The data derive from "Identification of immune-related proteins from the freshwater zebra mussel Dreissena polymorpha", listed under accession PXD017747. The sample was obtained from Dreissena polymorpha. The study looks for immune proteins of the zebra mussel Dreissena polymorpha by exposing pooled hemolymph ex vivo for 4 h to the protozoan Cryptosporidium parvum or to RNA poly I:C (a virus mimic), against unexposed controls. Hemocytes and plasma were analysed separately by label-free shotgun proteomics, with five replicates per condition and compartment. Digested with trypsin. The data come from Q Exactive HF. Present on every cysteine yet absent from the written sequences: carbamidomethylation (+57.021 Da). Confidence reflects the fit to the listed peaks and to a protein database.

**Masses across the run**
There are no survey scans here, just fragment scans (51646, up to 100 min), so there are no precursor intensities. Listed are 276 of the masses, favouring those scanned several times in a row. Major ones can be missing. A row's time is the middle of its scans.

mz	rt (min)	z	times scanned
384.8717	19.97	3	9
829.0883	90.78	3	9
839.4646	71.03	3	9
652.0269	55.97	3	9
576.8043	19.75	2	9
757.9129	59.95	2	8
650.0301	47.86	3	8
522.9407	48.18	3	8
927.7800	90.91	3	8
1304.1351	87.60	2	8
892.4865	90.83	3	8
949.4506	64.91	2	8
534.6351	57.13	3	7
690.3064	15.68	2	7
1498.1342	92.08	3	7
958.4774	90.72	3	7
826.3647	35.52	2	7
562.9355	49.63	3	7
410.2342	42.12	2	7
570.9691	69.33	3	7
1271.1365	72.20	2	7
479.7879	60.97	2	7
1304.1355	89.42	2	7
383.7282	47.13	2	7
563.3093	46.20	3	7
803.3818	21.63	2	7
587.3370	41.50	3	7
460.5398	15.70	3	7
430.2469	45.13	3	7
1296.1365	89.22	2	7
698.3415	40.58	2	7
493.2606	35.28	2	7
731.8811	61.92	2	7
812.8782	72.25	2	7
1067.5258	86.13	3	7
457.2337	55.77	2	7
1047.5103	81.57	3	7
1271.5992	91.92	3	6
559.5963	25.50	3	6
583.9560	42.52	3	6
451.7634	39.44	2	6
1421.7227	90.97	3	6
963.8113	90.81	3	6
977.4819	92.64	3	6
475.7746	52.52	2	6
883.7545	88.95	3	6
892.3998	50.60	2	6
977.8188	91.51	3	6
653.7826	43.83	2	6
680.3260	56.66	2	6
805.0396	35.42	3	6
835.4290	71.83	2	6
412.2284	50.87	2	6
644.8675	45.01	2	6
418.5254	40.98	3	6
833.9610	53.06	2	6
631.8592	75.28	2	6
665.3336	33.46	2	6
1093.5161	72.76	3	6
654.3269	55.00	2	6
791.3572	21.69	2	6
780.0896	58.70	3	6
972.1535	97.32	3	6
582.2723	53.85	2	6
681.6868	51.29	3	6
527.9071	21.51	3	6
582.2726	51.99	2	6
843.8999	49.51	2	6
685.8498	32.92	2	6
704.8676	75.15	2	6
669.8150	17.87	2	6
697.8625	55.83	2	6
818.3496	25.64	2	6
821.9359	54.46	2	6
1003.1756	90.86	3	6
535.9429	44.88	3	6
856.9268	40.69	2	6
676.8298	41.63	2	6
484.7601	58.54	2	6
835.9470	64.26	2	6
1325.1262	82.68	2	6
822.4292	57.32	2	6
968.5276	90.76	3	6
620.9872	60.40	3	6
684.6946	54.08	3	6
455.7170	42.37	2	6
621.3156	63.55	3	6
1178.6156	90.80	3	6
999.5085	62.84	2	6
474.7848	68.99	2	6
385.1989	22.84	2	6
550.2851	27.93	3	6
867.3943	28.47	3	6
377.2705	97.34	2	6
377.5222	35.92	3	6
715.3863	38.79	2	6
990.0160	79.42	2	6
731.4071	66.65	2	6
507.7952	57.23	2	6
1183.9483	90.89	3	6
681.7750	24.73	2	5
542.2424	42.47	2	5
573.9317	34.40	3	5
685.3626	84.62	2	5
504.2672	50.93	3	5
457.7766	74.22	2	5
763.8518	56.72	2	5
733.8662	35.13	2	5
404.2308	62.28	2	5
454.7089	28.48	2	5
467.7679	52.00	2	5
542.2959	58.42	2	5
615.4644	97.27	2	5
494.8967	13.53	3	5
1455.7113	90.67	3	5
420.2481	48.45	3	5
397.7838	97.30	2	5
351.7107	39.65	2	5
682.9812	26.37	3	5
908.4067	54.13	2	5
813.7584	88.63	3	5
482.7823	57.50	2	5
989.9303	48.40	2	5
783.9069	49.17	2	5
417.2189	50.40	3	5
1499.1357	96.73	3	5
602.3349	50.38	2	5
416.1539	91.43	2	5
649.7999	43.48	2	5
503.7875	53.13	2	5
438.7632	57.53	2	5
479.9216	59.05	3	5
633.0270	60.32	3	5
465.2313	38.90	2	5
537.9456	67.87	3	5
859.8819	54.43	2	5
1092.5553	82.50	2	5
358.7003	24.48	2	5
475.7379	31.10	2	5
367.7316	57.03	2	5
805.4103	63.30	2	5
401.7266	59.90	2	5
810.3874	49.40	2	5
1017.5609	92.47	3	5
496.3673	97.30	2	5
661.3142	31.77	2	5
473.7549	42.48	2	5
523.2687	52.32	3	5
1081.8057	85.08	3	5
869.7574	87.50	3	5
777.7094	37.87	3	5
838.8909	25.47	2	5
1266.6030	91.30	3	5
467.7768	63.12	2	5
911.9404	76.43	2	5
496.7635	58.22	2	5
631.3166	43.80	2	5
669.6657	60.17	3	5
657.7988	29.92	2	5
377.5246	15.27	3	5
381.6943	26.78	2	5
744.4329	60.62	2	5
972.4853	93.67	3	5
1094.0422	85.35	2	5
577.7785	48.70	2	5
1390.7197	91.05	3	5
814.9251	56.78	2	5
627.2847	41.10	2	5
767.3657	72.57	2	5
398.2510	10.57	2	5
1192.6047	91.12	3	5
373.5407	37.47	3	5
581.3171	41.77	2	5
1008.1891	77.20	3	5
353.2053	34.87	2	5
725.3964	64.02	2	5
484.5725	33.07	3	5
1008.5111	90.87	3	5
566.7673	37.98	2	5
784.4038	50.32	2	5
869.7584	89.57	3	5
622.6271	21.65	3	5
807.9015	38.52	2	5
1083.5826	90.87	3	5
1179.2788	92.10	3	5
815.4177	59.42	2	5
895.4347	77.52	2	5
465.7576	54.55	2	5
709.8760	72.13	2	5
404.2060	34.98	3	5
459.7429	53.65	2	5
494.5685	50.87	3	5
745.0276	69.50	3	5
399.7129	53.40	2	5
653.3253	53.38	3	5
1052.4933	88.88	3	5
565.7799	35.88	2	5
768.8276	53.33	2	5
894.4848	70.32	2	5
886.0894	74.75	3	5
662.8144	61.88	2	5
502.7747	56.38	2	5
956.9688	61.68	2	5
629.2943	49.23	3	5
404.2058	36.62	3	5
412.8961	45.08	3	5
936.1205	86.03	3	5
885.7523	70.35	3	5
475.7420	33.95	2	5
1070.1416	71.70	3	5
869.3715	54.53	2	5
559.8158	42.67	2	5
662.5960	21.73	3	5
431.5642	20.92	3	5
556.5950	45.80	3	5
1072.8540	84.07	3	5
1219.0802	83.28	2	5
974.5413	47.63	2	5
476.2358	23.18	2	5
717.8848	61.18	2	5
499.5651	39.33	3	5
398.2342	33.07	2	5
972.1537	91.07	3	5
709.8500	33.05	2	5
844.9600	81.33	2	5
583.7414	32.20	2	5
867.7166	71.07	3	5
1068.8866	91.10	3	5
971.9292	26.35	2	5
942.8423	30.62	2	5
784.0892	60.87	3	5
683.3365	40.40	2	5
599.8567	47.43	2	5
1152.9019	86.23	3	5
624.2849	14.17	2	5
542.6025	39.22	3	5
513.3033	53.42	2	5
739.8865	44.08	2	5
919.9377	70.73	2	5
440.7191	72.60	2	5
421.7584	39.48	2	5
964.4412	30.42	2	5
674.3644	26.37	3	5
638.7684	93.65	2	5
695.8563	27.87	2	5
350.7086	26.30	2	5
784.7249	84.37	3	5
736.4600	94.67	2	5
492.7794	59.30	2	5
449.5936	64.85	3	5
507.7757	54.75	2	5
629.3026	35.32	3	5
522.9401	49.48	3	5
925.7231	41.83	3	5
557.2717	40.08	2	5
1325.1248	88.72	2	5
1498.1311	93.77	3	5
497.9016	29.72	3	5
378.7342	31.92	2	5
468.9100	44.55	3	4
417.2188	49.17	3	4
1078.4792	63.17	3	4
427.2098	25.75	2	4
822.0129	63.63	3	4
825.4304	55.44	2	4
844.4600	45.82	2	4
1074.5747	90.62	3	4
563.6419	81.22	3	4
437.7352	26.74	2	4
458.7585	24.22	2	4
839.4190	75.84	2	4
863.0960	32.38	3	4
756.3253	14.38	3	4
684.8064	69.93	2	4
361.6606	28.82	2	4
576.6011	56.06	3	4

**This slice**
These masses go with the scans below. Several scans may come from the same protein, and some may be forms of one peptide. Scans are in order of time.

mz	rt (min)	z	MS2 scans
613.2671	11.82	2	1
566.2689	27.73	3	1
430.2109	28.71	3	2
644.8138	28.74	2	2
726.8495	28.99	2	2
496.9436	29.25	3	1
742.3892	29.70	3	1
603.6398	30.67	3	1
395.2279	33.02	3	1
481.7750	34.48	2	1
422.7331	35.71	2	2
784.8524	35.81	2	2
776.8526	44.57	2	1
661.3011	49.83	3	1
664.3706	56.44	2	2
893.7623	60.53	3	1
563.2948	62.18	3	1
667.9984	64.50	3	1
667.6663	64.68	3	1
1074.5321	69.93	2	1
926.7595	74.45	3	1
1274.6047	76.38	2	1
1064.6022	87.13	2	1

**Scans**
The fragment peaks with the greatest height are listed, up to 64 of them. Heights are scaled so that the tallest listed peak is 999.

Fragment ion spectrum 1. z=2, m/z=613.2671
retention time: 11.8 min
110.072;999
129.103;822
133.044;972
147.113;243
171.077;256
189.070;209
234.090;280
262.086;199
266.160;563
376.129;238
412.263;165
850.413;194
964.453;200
Possible sequences: {"CTNMCFHKK": "98%"}
Source protein: Peroxidasin (DPMN_039541, A0A9D4CW58)
Fragment ions: 110.072: H immonium; 129.103: y1-H2O; 133.044: a1; 147.113: y1; 234.090: a2; 262.086: b2; 266.160: int. HK; 376.129: b3; 412.263: y3; 850.413: y6; 964.453: y7

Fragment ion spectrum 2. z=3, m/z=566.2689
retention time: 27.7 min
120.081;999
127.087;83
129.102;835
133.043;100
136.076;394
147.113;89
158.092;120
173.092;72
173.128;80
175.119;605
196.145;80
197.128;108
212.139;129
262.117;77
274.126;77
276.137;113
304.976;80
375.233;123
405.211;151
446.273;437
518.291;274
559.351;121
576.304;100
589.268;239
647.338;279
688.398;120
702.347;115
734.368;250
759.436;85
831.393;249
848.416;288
Possible sequences: {"KM(ox)PSEIM(ox)NSELTER": "99%"}
Source protein: Peroxidasin (DPMN_039541, A0A9D4CW58)
Fragment ions: 158.092: y1-NH3; 175.119: y1; 212.139: b2-CH4SO; 276.137: b2; 405.211: y3; 518.291: y4; 589.268: b5; 647.338: y5; 702.347: b6; 734.368: y6; 831.393: y7-NH3; 848.416: y7

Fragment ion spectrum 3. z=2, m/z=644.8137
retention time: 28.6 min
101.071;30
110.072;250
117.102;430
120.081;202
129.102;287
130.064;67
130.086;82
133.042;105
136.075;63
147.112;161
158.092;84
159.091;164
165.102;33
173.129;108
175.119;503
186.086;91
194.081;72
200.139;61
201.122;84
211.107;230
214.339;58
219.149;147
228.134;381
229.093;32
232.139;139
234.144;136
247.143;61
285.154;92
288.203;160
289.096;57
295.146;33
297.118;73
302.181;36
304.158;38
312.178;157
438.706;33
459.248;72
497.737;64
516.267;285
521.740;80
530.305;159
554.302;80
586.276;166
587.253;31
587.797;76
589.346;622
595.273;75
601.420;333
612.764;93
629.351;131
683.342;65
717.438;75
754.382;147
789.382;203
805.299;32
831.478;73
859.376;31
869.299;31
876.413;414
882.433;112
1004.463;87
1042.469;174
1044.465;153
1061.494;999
Possible sequences: {"VQGQSCLGFHR": "99%"}
Source protein: Peroxidasin (DPMN_039541, A0A9D4CW58)
Fragment ions: 101.071: Q immonium; 110.072: H immonium; 120.081: F immonium; 133.042: C(cam) immonium; 158.092: y1-NH3; 175.119: y1; 186.086: int. QG; 200.139: a2; 211.107: b2-NH3; 228.134: b2; 285.154: b3; 312.178: y2; 438.706: y7 2+; 459.248: y3; 516.267: y4; 586.276: y10-H2O 2+; 629.351: y5; 789.382: y6; 876.413: y7; 1004.463: y8; 1044.465: y9-NH3; 1061.494: y9

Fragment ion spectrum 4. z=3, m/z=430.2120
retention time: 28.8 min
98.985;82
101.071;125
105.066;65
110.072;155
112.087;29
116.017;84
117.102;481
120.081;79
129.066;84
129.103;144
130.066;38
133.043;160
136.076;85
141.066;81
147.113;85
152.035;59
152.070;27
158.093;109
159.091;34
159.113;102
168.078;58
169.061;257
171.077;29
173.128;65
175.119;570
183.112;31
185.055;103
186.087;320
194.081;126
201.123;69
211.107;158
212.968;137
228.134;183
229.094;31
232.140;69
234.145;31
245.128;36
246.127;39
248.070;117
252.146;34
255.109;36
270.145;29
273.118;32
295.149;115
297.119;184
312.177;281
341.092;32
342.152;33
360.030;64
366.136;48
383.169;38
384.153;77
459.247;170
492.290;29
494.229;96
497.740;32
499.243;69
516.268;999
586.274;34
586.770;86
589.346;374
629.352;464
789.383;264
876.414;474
Same neutral mass as scan 3, in a different charge state and at about the same time. The peaks in common include that scan's b2, y1, y2, y3, y4, y5, y6 and y7.
Possible sequences: {"VQGQSCLGFHR": "99%"}
Source protein: Peroxidasin (DPMN_039541, A0A9D4CW58)
Fragment ions: 101.071: Q immonium; 110.072: H immonium; 112.087: R-NH3 immonium; 120.081: F immonium; 133.043: C(cam) immonium; 158.093: y1-NH3; 175.119: y1; 186.087: int. QG; 211.107: b2-NH3; 228.134: b2; 248.070: int. SC; 255.109: int. GQS-H2O; 273.118: int. GQS; 295.149: y2-NH3; 312.177: y2; 459.247: y3; 494.229: y8-NH3 2+; 499.243: y4-NH3; 516.268: y4; 586.274: y10-H2O 2+; 586.770: y10-NH3 2+; 629.352: y5; 789.383: y6; 876.414: y7

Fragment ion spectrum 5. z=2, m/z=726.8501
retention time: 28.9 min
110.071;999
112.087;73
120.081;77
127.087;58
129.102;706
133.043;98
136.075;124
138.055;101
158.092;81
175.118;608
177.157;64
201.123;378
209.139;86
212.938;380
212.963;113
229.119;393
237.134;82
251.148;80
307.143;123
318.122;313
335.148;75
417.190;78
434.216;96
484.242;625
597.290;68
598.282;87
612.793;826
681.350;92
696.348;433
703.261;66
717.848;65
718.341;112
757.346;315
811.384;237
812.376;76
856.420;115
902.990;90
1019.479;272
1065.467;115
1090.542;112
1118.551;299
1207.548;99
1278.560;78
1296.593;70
Possible sequences: {"VEAADRDVYVCR": "99%"}
Source protein: Peroxidasin (DPMN_039541, A0A9D4CW58)
Fragment ions: 112.087: R-NH3 immonium; 133.043: C(cam) immonium; 136.075: Y immonium; 158.092: y1-NH3; 175.118: y1; 201.123: a2; 229.119: b2; 318.122: y2-NH3; 335.148: y2; 417.190: y3-NH3; 434.216: y3; 484.242: y7 2+; 597.290: y4; 612.793: y10 2+; 696.348: y5; 717.848: parent-H2O 2+; 718.341: parent-NH3 2+; 757.346: b7; 811.384: y6; 856.420: b8; 1019.479: b9; 1065.467: y8-NH3; 1118.551: b10; 1207.548: y10-NH3; 1278.560: b11

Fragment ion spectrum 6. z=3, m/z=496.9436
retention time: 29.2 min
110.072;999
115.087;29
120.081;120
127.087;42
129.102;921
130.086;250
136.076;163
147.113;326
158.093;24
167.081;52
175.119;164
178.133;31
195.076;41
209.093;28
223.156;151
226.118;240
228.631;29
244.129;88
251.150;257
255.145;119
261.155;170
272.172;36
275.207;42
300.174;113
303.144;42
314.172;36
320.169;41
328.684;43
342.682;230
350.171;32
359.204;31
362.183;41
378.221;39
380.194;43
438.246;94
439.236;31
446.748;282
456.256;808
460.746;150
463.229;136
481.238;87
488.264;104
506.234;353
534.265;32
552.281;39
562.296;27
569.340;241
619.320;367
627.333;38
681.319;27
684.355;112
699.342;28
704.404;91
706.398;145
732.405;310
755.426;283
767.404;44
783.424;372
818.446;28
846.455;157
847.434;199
Possible sequences: {"GRLYHGVHLPSPR": "99%"}
Source protein: Peroxidasin (DPMN_039541, A0A9D4CW58)
Fragment ions: 110.072: H immonium; 136.076: Y immonium; 158.093: y1-NH3; 175.119: y1; 228.631: y4 2+; 255.145: y2-NH3; 272.172: y2; 314.172: b5 2+; 342.682: b6 2+; 359.204: y3; 438.246: y4-H2O; 456.256: y4; 460.746: b8 2+; 569.340: y5; 627.333: b5; 684.355: b6; 706.398: y6; 755.426: a7; 783.424: b7

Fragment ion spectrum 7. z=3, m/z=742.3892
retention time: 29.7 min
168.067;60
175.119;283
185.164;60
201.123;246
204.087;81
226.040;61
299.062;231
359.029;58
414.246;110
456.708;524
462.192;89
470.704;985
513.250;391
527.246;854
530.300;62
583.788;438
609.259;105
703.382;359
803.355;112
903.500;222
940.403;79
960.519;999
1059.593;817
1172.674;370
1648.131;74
Possible sequences: {"DLNHEHGHLLVGSLSQQGKR": "90%"}
Source protein: Peroxidasin (DPMN_039541, A0A9D4CW58)
Fragment ions: 175.119: y1; 201.123: a2; 462.192: b8-NH3 2+; 470.704: b8 2+; 527.246: b9 2+; 530.300: y10 2+; 583.788: b10 2+; 609.259: b5; 703.382: y6; 903.500: y8; 940.403: b8; 960.519: y9; 1059.593: y10; 1172.674: y11

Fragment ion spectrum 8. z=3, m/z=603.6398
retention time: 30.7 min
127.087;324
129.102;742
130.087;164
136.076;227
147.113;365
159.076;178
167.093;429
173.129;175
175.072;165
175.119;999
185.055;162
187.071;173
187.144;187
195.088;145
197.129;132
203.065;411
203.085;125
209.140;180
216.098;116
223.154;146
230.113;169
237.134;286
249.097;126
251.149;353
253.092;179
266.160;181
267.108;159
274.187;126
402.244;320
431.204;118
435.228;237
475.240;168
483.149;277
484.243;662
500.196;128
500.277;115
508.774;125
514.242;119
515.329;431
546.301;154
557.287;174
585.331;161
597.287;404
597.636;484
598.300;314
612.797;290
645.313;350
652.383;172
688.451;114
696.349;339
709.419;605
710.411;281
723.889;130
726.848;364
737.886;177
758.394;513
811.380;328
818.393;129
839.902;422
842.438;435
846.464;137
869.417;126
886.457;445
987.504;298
Relative to scan 5, the neutral mass is about 356.21 Da heavier. Recurring here: that scan's y1, y4, y5, y6, y7 2+ and y10 2+. Moved by the same mass: scan 5's b2 to 585.331 (b5 here).
Possible sequences: {"ISRVEAADRDVYVCR": "99%"}
Source protein: Peroxidasin (DPMN_039541, A0A9D4CW58)
Fragment ions: 136.076: Y immonium; 173.129: a2; 175.119: y1; 475.240: y7-H2O 2+; 484.243: y7 2+; 557.287: b10 2+; 585.331: b5; 597.287: y4; 597.636: parent-H2O 3+; 612.797: y10 2+; 696.349: y5; 726.848: y12 2+; 737.886: b13 2+; 811.380: y6; 839.902: y14-NH3 2+; 842.438: b8

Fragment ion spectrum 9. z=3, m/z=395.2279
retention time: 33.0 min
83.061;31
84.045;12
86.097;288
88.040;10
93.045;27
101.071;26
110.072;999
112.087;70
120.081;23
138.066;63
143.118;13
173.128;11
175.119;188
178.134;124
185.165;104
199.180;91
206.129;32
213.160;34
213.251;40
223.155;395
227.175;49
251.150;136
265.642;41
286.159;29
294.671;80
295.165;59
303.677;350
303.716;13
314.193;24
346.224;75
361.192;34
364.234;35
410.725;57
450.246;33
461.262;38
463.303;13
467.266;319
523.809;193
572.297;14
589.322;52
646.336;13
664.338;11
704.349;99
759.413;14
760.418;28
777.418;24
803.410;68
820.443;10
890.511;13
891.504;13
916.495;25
Possible sequences: {"HILVDQFRR": "99%"}
Source protein: Peroxidasin (DPMN_039541, A0A9D4CW58)
Fragment ions: 84.045: Q-NH3 immonium; 86.097: L/I immonium; 88.040: D immonium; 101.071: Q immonium; 110.072: H immonium; 112.087: R-NH3 immonium; 120.081: F immonium; 175.119: y1; 185.165: int. LV-CO; 199.180: int. IL-CO; 213.160: int. LV; 223.155: a2; 227.175: int. IL; 251.150: b2; 295.165: y4-NH3 2+; 303.677: y4 2+; 314.193: y2-NH3; 346.224: b3-H2O; 361.192: y5 2+; 364.234: b3; 410.725: y6 2+; 461.262: y3-NH3; 463.303: b4; 467.266: y7 2+; 523.809: y8 2+; 589.322: y4-NH3; 704.349: y5-NH3; 803.410: y6-NH3; 820.443: y6; 916.495: y7-NH3

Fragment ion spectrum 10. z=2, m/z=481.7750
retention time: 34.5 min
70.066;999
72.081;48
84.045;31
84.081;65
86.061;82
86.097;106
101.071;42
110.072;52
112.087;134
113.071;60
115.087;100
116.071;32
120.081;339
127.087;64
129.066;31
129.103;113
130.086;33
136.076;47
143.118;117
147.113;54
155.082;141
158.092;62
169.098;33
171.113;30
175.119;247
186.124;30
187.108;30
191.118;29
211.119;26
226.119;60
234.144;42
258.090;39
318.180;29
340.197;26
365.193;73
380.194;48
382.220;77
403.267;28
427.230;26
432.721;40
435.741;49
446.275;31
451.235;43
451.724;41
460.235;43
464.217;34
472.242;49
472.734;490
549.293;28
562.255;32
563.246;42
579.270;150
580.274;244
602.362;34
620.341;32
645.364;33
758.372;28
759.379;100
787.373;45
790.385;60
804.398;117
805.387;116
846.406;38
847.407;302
Possible sequences: {"GLFAQGAK(carb)K": "30%"}
Source protein: Peroxidasin (DPMN_039541, A0A9D4CW58), if the peptide is right
Fragment ions: 84.045: Q-NH3 immonium; 84.081: K-NH3 immonium; 86.097: L/I immonium; 101.071: Q immonium; 120.081: F immonium; 129.103: y1-H2O; 130.086: y1-NH3; 143.118: a2; 147.113: y1; 171.113: b2; 318.180: b3; 446.275: y4; 645.364: y6

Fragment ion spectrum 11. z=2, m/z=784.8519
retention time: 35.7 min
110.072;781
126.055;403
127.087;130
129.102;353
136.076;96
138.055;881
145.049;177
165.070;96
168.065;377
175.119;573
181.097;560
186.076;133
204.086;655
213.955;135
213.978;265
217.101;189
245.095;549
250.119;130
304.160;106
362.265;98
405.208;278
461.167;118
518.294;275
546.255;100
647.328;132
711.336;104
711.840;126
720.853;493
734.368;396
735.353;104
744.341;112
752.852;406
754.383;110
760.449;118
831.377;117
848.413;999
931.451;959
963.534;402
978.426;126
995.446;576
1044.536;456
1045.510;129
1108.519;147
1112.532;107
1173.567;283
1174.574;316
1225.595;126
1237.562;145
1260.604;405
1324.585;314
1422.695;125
Relative to scan 2, the neutral mass is about 128.10 Da lighter. Recurring here: that scan's y1, y3, y4, y5, y6 and y7. Shifted by that mass: that scan's b5 to 461.167 (b4 here).
Possible sequences: {"M(ox)PSEIM(ox)NSELTER": "99%"}
Source protein: Peroxidasin (DPMN_039541, A0A9D4CW58)
Fragment ions: 175.119: y1; 181.097: b2-CH4SO; 217.101: a2; 245.095: b2; 304.160: y2; 405.208: y3; 461.167: b4; 518.294: y4; 546.255: y9-NH3 2+; 647.328: y5; 711.336: y12 2+; 711.840: y12 2+ M+1; 734.368: y6; 752.852: parent-CH4SO 2+; 831.377: y7-NH3; 848.413: y7; 931.451: y8-CH4SO; 978.426: y8-NH3; 995.446: y8; 1044.536: y9-CH4SO; 1108.519: y9; 1173.567: y10-CH4SO; 1174.574: y10-CH4SO M+1; 1237.562: y10; 1260.604: y11-CH4SO; 1324.585: y11

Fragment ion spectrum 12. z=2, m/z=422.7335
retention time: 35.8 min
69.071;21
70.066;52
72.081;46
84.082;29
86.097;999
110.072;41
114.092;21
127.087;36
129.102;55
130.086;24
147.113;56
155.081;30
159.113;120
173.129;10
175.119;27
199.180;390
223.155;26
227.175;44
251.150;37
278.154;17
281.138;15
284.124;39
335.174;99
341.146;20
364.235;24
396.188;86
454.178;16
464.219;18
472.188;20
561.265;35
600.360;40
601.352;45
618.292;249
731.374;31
Possible sequences: {"IIGPEGMK": "99%"}
Source protein: Peroxidasin (DPMN_039541, A0A9D4CW58)
Fragment ions: 70.066: P immonium; 84.082: K-NH3 immonium; 86.097: L/I immonium; 127.087: int. GP-CO; 129.102: y1-H2O; 130.086: y1-NH3; 147.113: y1; 155.081: int. GP; 199.180: a2; 227.175: b2; 278.154: y2; 281.138: y5 2+; 284.124: int. GPE; 335.174: y3; 341.146: int. GPEG; 464.219: y4; 561.265: y5; 618.292: y6; 731.374: y7

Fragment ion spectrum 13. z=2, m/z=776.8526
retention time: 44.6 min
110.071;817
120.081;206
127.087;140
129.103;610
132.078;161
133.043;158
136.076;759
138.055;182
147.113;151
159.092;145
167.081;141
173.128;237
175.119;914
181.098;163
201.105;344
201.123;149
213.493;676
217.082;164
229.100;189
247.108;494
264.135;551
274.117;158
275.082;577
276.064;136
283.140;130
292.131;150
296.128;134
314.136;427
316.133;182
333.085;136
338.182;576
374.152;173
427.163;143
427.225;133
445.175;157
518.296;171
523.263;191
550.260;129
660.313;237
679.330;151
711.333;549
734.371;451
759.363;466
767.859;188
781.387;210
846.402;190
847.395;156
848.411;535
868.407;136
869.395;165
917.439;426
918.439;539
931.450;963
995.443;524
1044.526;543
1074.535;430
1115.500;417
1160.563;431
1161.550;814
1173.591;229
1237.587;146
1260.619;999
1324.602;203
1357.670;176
Against scan 11, the neutral mass is about 16.00 Da lighter. Shared peaks include scan 11's y1, y4, y6, y7, y8, y10, y11 and y12 2+. Moved by the same mass: that scan's b2 to 229.100, b4 to 445.175.
Possible sequences: {"MPSEIM(ox)NSELTER": "99%"}
Source protein: Peroxidasin (DPMN_039541, A0A9D4CW58)
Fragment ions: 175.119: y1; 201.105: a2; 229.100: b2; 314.136: int. PSE; 316.133: b3; 427.163: b4-H2O; 445.175: b4; 518.296: y4; 679.330: y12-CH4SO 2+; 711.333: y12 2+; 734.371: y6; 767.859: parent-H2O 2+; 848.411: y7; 931.450: y8-CH4SO; 995.443: y8; 1044.526: y9-CH4SO; 1237.587: y10; 1324.602: y11
Apparently also in the isolation window: QYVSGVAWHGYAGR (2+, m/z 775.88): 292.131: b2; 523.263: y5; 846.402: y7; 917.439: y8; 1160.563: y11

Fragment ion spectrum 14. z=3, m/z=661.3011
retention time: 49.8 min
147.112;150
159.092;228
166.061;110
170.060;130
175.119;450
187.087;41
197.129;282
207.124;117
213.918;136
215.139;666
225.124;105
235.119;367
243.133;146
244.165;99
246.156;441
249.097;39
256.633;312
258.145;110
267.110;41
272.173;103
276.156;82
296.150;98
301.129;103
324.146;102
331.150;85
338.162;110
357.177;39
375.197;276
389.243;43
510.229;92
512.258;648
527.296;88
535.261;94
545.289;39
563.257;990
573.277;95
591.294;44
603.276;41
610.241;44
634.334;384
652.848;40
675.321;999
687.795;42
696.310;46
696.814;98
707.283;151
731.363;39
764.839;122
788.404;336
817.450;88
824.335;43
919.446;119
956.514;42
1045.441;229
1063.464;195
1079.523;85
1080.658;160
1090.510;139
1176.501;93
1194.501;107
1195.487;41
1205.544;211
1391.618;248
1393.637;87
Possible sequences: {"EINPHWDGNMLYHEAR": "99%"}
Source protein: Peroxidasin (DPMN_039541, A0A9D4CW58)
Fragment ions: 159.092: W immonium; 175.119: y1; 207.124: int. PH-CO; 215.139: a2; 225.124: b2-H2O; 235.119: int. PH; 243.133: b2; 246.156: y2; 249.097: int. HE-H2O; 256.633: y4 2+; 267.110: int. HE; 296.150: b5 2+; 301.129: int. YH; 324.146: int. HW; 338.162: y5 2+; 357.177: b3; 375.197: y3; 512.258: y4; 573.277: b5-H2O; 591.294: b5; 603.276: y10 2+; 675.321: y5; 687.795: y11-NH3 2+; 696.310: y11 2+; 764.839: y12 2+; 788.404: y6; 919.446: y7; 1045.441: b9-H2O; 1063.464: b9; 1090.510: y9; 1176.501: b10-H2O; 1194.501: b10; 1205.544: y10; 1391.618: y11

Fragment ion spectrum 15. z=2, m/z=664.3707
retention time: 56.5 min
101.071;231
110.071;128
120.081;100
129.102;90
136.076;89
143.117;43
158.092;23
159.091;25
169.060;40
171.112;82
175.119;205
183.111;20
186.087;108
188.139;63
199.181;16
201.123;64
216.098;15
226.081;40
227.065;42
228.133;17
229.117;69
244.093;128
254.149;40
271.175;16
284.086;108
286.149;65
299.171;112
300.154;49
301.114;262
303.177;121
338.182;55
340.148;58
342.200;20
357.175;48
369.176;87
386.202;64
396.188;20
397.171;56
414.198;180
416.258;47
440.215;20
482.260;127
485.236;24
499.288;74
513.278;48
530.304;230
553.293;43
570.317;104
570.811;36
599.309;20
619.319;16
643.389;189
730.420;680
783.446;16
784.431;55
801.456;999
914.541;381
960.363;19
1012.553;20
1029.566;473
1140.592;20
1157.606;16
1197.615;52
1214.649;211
Possible sequences: {"IGQDLASLNIQR": "99%"}
Source protein: Peroxidasin (DPMN_039541, A0A9D4CW58)
Fragment ions: 101.071: Q immonium; 143.117: a2; 158.092: y1-NH3; 171.112: b2; 175.119: y1; 183.111: int. SL-H2O; 186.087: int. GQ; 201.123: int. SL; 216.098: int. QD-CO; 228.133: int. LN; 229.117: int. DL; 244.093: int. QD; 271.175: a3; 286.149: y2-NH3; 299.171: b3; 300.154: int. DLA; 301.114: int. GQD; 303.177: y2; 357.175: int. QDL; 386.202: a4; 396.188: b4-H2O; 397.171: b4-NH3; 414.198: b4; 416.258: y3; 513.278: y4-NH3; 530.304: y4; 570.317: y10-H2O 2+; 599.309: y11-NH3 2+; 643.389: y5; 730.420: y6; 783.446: y7-H2O; 784.431: y7-NH3; 801.456: y7; 914.541: y8; 1029.566: y9; 1140.592: y10-NH3; 1197.615: y11-NH3; 1214.649: y11

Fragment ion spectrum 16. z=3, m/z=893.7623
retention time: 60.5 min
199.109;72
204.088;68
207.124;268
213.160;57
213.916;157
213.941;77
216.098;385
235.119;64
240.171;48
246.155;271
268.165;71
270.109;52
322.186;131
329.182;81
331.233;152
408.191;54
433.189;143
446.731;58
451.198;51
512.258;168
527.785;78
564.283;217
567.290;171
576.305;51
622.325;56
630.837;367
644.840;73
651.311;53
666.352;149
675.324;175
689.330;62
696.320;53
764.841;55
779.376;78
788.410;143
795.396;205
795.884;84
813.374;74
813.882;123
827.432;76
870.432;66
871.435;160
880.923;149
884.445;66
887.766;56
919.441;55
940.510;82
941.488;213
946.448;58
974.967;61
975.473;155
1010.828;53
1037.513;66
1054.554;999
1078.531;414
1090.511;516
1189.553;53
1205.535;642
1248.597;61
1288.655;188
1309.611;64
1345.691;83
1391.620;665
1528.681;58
Relative to scan 14, the neutral mass is about 697.38 Da heavier. Shared peaks include scan 14's y5, y6, y7, y9, y10, y11, y11 2+ and y12 2+. Moved by the same mass, divided by the ion's charge: that scan's b2 to 940.510 (b8 here), b3 to 1054.554 (b9 here), b5 to 1288.655 (b11 here), b5 2+ to 644.840 (b11 2+ here).
Possible sequences: {"IADELREINPHWDGNMLYHEAR": "99%"}
Source protein: Peroxidasin (DPMN_039541, A0A9D4CW58)
Fragment ions: 207.124: int. PH-CO; 235.119: int. PH; 246.155: y2; 512.258: y4; 527.785: b9 2+; 567.290: b10-H2O 2+; 576.305: b10 2+; 644.840: b11 2+; 675.324: y5; 696.320: y11 2+; 764.841: y12 2+; 788.410: y6; 795.396: b13 2+; 813.374: y13 2+; 813.882: y13 2+ M+1; 827.432: b7; 880.923: b15 2+; 887.766: parent-H2O 3+; 919.441: y7; 940.510: b8; 946.448: b16 2+; 1037.513: b9-NH3; 1054.554: b9; 1090.511: y9; 1205.535: y10; 1288.655: b11; 1391.620: y11; 1528.681: y12

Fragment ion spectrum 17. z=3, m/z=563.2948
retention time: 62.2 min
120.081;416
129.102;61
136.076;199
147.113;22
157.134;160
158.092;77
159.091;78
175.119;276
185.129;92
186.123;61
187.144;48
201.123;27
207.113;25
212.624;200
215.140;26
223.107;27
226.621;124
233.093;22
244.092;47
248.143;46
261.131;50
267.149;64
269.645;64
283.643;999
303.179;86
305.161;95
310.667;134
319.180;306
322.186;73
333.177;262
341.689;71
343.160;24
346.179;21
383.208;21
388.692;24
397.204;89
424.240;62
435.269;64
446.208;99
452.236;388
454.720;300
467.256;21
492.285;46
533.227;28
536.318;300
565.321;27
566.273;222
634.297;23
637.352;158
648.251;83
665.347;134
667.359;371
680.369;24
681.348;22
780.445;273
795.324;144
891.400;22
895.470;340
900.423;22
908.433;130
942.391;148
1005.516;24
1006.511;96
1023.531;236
Possible sequences: {"GRTHNVQDLMTLFR": "99%"}
Source protein: Peroxidasin (DPMN_039541, A0A9D4CW58)
Fragment ions: 120.081: F immonium; 158.092: b3 2+; 175.119: y1; 187.144: int. TL-CO; 215.140: int. TL; 226.621: b4 2+; 233.093: int. MT; 244.092: int. QD; 283.643: b5 2+; 305.161: y2-NH3; 322.186: y2; 333.177: b6 2+; 343.160: int. VQD; 346.179: int. LMT; 388.692: b7-NH3 2+; 397.204: b7 2+; 424.240: a4; 435.269: y3; 446.208: b8-NH3 2+; 452.236: b4; 454.720: b8 2+; 536.318: y4; 566.273: b5; 637.352: a6; 665.347: b6; 667.359: y5; 780.445: y6; 891.400: b8-NH3; 895.470: y7; 908.433: b8; 1005.516: y8-H2O; 1023.531: y8
Apparently also in the isolation window: ALFFDDDGAR (2+, m/z 563.76): 185.129: b2; 303.179: y3; 533.227: y5; 795.324: y7; 942.391: y8

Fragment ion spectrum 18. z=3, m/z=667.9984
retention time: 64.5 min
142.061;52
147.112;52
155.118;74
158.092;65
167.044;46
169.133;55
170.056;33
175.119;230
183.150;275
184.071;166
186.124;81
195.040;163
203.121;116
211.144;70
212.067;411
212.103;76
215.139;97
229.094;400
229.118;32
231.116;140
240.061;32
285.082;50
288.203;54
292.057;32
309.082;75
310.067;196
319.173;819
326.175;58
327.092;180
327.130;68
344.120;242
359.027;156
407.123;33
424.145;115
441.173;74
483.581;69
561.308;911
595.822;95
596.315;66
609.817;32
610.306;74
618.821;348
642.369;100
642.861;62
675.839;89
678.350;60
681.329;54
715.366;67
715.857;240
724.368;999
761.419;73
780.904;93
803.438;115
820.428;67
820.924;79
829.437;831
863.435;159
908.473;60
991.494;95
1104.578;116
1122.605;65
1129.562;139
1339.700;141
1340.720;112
Possible sequences: {"NNDPIPNN(deam)GRFTILDSGR isolated at M+1": "80%"}
Source protein: Peroxidasin (DPMN_039541, A0A9D4CW58), if the peptide is right
Fragment ions: 158.092: y1-NH3; 175.119: y1; 183.150: int. PI-CO; 211.144: int. PI; 212.067: b2-NH3; 212.103: int. PN; 215.139: int. TI; 229.094: b2; 229.118: int. LD; 319.173: y3; 327.092: b3-NH3; 327.130: int. NDP; 344.120: b3; 424.145: b4-NH3; 441.173: b4; 561.308: y10 2+; 609.817: y11-H2O 2+; 610.306: y11-NH3 2+; 618.821: y11 2+; 675.839: y12 2+; 715.366: y13-H2O 2+; 715.857: y13-NH3 2+; 724.368: y13 2+; 761.419: y7; 780.904: y14 2+; 820.428: y15-H2O 2+; 820.924: y15-NH3 2+; 829.437: y15 2+; 1104.578: y10-NH3

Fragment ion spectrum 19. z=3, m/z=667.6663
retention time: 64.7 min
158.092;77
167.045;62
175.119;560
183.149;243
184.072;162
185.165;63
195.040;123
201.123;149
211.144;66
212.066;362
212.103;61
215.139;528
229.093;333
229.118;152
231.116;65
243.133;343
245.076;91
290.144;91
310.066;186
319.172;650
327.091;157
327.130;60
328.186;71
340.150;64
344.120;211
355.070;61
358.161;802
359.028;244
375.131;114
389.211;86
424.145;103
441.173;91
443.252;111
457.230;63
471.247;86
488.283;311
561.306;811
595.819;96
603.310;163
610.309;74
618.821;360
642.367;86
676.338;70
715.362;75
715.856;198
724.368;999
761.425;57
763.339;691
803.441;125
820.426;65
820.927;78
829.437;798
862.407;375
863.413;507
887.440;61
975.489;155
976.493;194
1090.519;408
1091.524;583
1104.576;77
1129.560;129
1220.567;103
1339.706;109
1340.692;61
Possible sequences: {"NNDPIPNN(deam)GRFTILDSGR": "98%"}
Source protein: Peroxidasin (DPMN_039541, A0A9D4CW58)
Fragment ions: 158.092: y1-NH3; 175.119: y1; 183.149: int. PI-CO; 201.123: int. LD-CO; 211.144: int. PI; 212.066: b2-NH3; 212.103: int. PN; 215.139: int. TI; 229.093: b2; 229.118: int. LD; 319.172: y3; 327.091: b3-NH3; 327.130: int. NDP; 344.120: b3; 424.145: b4-NH3; 441.173: b4; 443.252: int. TILD; 561.306: y10 2+; 610.309: y11-NH3 2+; 618.821: y11 2+; 715.362: y13-H2O 2+; 715.856: y13-NH3 2+; 724.368: y13 2+; 820.426: y15-H2O 2+; 820.927: y15-NH3 2+; 829.437: y15 2+; 1104.576: y10-NH3

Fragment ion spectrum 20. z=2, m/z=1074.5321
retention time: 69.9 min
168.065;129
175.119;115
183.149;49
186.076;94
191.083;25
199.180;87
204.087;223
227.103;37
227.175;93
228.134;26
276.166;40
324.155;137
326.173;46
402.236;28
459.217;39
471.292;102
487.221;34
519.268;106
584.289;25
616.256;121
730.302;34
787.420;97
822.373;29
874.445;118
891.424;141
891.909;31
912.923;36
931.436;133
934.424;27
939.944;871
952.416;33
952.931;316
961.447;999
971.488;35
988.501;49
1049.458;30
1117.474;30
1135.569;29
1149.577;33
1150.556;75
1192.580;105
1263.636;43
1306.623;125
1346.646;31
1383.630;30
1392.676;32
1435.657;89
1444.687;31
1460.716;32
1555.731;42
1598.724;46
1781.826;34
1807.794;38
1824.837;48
Possible sequences: {"LLPPEYENGFNSPK(carb)GWTR": "90%"}
Source protein: Peroxidasin (DPMN_039541, A0A9D4CW58)
Fragment ions: 175.119: y1; 199.180: a2; 227.103: int. PE; 227.175: b2; 276.166: y2; 324.155: int. PPE; 487.221: int. PPEY; 519.268: y4; 616.256: int. PPEYE; 730.302: int. PPEYEN; 787.420: y6; 874.445: y7; 912.923: y15 2+; 952.931: y16-NH3 2+; 961.447: y16 2+; 971.488: y8-NH3; 988.501: y8; 1135.569: y9; 1192.580: y10; 1306.623: y11; 1435.657: y12; 1598.724: y13; 1807.794: y15-NH3; 1824.837: y15

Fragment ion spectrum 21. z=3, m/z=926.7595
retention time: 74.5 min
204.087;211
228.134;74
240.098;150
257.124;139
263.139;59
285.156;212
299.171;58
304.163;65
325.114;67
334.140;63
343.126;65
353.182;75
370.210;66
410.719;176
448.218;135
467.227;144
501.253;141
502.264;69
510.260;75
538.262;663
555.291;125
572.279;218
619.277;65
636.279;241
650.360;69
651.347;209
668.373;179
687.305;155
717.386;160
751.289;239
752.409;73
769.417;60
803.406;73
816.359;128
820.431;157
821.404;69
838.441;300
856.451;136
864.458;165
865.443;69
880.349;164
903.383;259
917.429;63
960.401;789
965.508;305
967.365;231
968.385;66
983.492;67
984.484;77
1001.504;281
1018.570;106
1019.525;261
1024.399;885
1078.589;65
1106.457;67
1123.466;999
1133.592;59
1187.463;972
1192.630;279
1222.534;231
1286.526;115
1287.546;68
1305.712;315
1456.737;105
Possible sequences: unidentified

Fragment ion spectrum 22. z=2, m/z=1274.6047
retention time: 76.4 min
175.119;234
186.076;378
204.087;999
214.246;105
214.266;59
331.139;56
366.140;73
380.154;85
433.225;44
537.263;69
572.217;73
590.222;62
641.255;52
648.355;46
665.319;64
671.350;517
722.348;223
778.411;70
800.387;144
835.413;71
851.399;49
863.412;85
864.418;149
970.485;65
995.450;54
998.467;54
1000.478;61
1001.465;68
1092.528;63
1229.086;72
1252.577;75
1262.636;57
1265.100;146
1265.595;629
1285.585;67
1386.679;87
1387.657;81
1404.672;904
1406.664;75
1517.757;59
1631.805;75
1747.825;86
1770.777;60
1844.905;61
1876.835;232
Possible sequences: {"RAIQSDEGLYECFAENTLGFAR isolated at M+1": "90%"}
Source protein: Peroxidasin (DPMN_039541, A0A9D4CW58)
Fragment ions: 175.119: y1; 433.225: y4-NH3; 671.350: b6; 778.411: y7; 800.387: b7; 970.485: b9; 1265.100: parent-H2O 2+; 1265.595: parent-NH3 2+; 1285.585: y11; 1747.825: y15; 1876.835: y16

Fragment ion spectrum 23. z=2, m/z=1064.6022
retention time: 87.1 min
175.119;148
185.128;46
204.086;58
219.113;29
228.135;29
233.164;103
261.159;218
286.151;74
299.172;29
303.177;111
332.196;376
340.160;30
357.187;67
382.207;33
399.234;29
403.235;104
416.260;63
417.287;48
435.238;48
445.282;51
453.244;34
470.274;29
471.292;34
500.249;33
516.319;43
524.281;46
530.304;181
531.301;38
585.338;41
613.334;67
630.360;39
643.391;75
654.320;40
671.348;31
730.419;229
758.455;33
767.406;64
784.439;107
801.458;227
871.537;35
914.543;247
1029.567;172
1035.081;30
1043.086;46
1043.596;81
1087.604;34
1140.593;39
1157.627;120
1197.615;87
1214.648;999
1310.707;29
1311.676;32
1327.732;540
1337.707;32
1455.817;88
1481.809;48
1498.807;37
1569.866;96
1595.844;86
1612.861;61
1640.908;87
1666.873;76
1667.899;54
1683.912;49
Possible sequences: no confident match

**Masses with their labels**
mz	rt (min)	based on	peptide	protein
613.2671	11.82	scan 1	CTNMCFHKK	Peroxidasin (A0A9D4CW58)
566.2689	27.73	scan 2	KM(ox)PSEIM(ox)NSELTER	Peroxidasin (A0A9D4CW58)
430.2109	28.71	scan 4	VQGQSCLGFHR	Peroxidasin (A0A9D4CW58)
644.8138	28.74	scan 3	VQGQSCLGFHR	Peroxidasin (A0A9D4CW58)
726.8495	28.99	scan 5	VEAADRDVYVCR	Peroxidasin (A0A9D4CW58)
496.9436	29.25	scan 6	GRLYHGVHLPSPR	Peroxidasin (A0A9D4CW58)
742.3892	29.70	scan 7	DLNHEHGHLLVGSLSQQGKR	Peroxidasin (A0A9D4CW58)
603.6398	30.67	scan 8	ISRVEAADRDVYVCR	Peroxidasin (A0A9D4CW58)
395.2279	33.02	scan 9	HILVDQFRR	Peroxidasin (A0A9D4CW58)
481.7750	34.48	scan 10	GLFAQGAK(carb)K (only a guess)	Peroxidasin (A0A9D4CW58), if the peptide is right
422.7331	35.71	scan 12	IIGPEGMK	Peroxidasin (A0A9D4CW58)
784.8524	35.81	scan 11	M(ox)PSEIM(ox)NSELTER	Peroxidasin (A0A9D4CW58)
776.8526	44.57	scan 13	MPSEIM(ox)NSELTER	Peroxidasin (A0A9D4CW58)
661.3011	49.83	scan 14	EINPHWDGNMLYHEAR	Peroxidasin (A0A9D4CW58)
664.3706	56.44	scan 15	IGQDLASLNIQR	Peroxidasin (A0A9D4CW58)
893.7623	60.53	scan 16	IADELREINPHWDGNMLYHEAR	Peroxidasin (A0A9D4CW58)
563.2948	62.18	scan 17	GRTHNVQDLMTLFR	Peroxidasin (A0A9D4CW58)
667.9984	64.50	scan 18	NNDPIPNN(deam)GRFTILDSGR isolated at M+1 (uncertain)	Peroxidasin (A0A9D4CW58), if the peptide is right
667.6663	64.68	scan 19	NNDPIPNN(deam)GRFTILDSGR	Peroxidasin (A0A9D4CW58)
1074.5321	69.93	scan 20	LLPPEYENGFNSPK(carb)GWTR	Peroxidasin (A0A9D4CW58)
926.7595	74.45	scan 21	unknown	-
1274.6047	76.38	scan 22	RAIQSDEGLYECFAENTLGFAR isolated at M+1	Peroxidasin (A0A9D4CW58)
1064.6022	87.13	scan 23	unknown	-

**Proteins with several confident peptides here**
- Scans 1, 2, 3, 4, 5, 6, 7, 8, 9, 11, 12, 13, 14, 15, 16, 17, 19, 20 and 22: 17 peptides of Peroxidasin (DPMN_039541, A0A9D4CW58). These scans cover residues 13-30, 34-48, 128-149, 194-207, 276-284, 310-340, 413-423, 471-490, 544-565, 584-591, 675-688, 696-707 and 780-788 of its 1017 residues. Scans 10 and 18 may belong here too.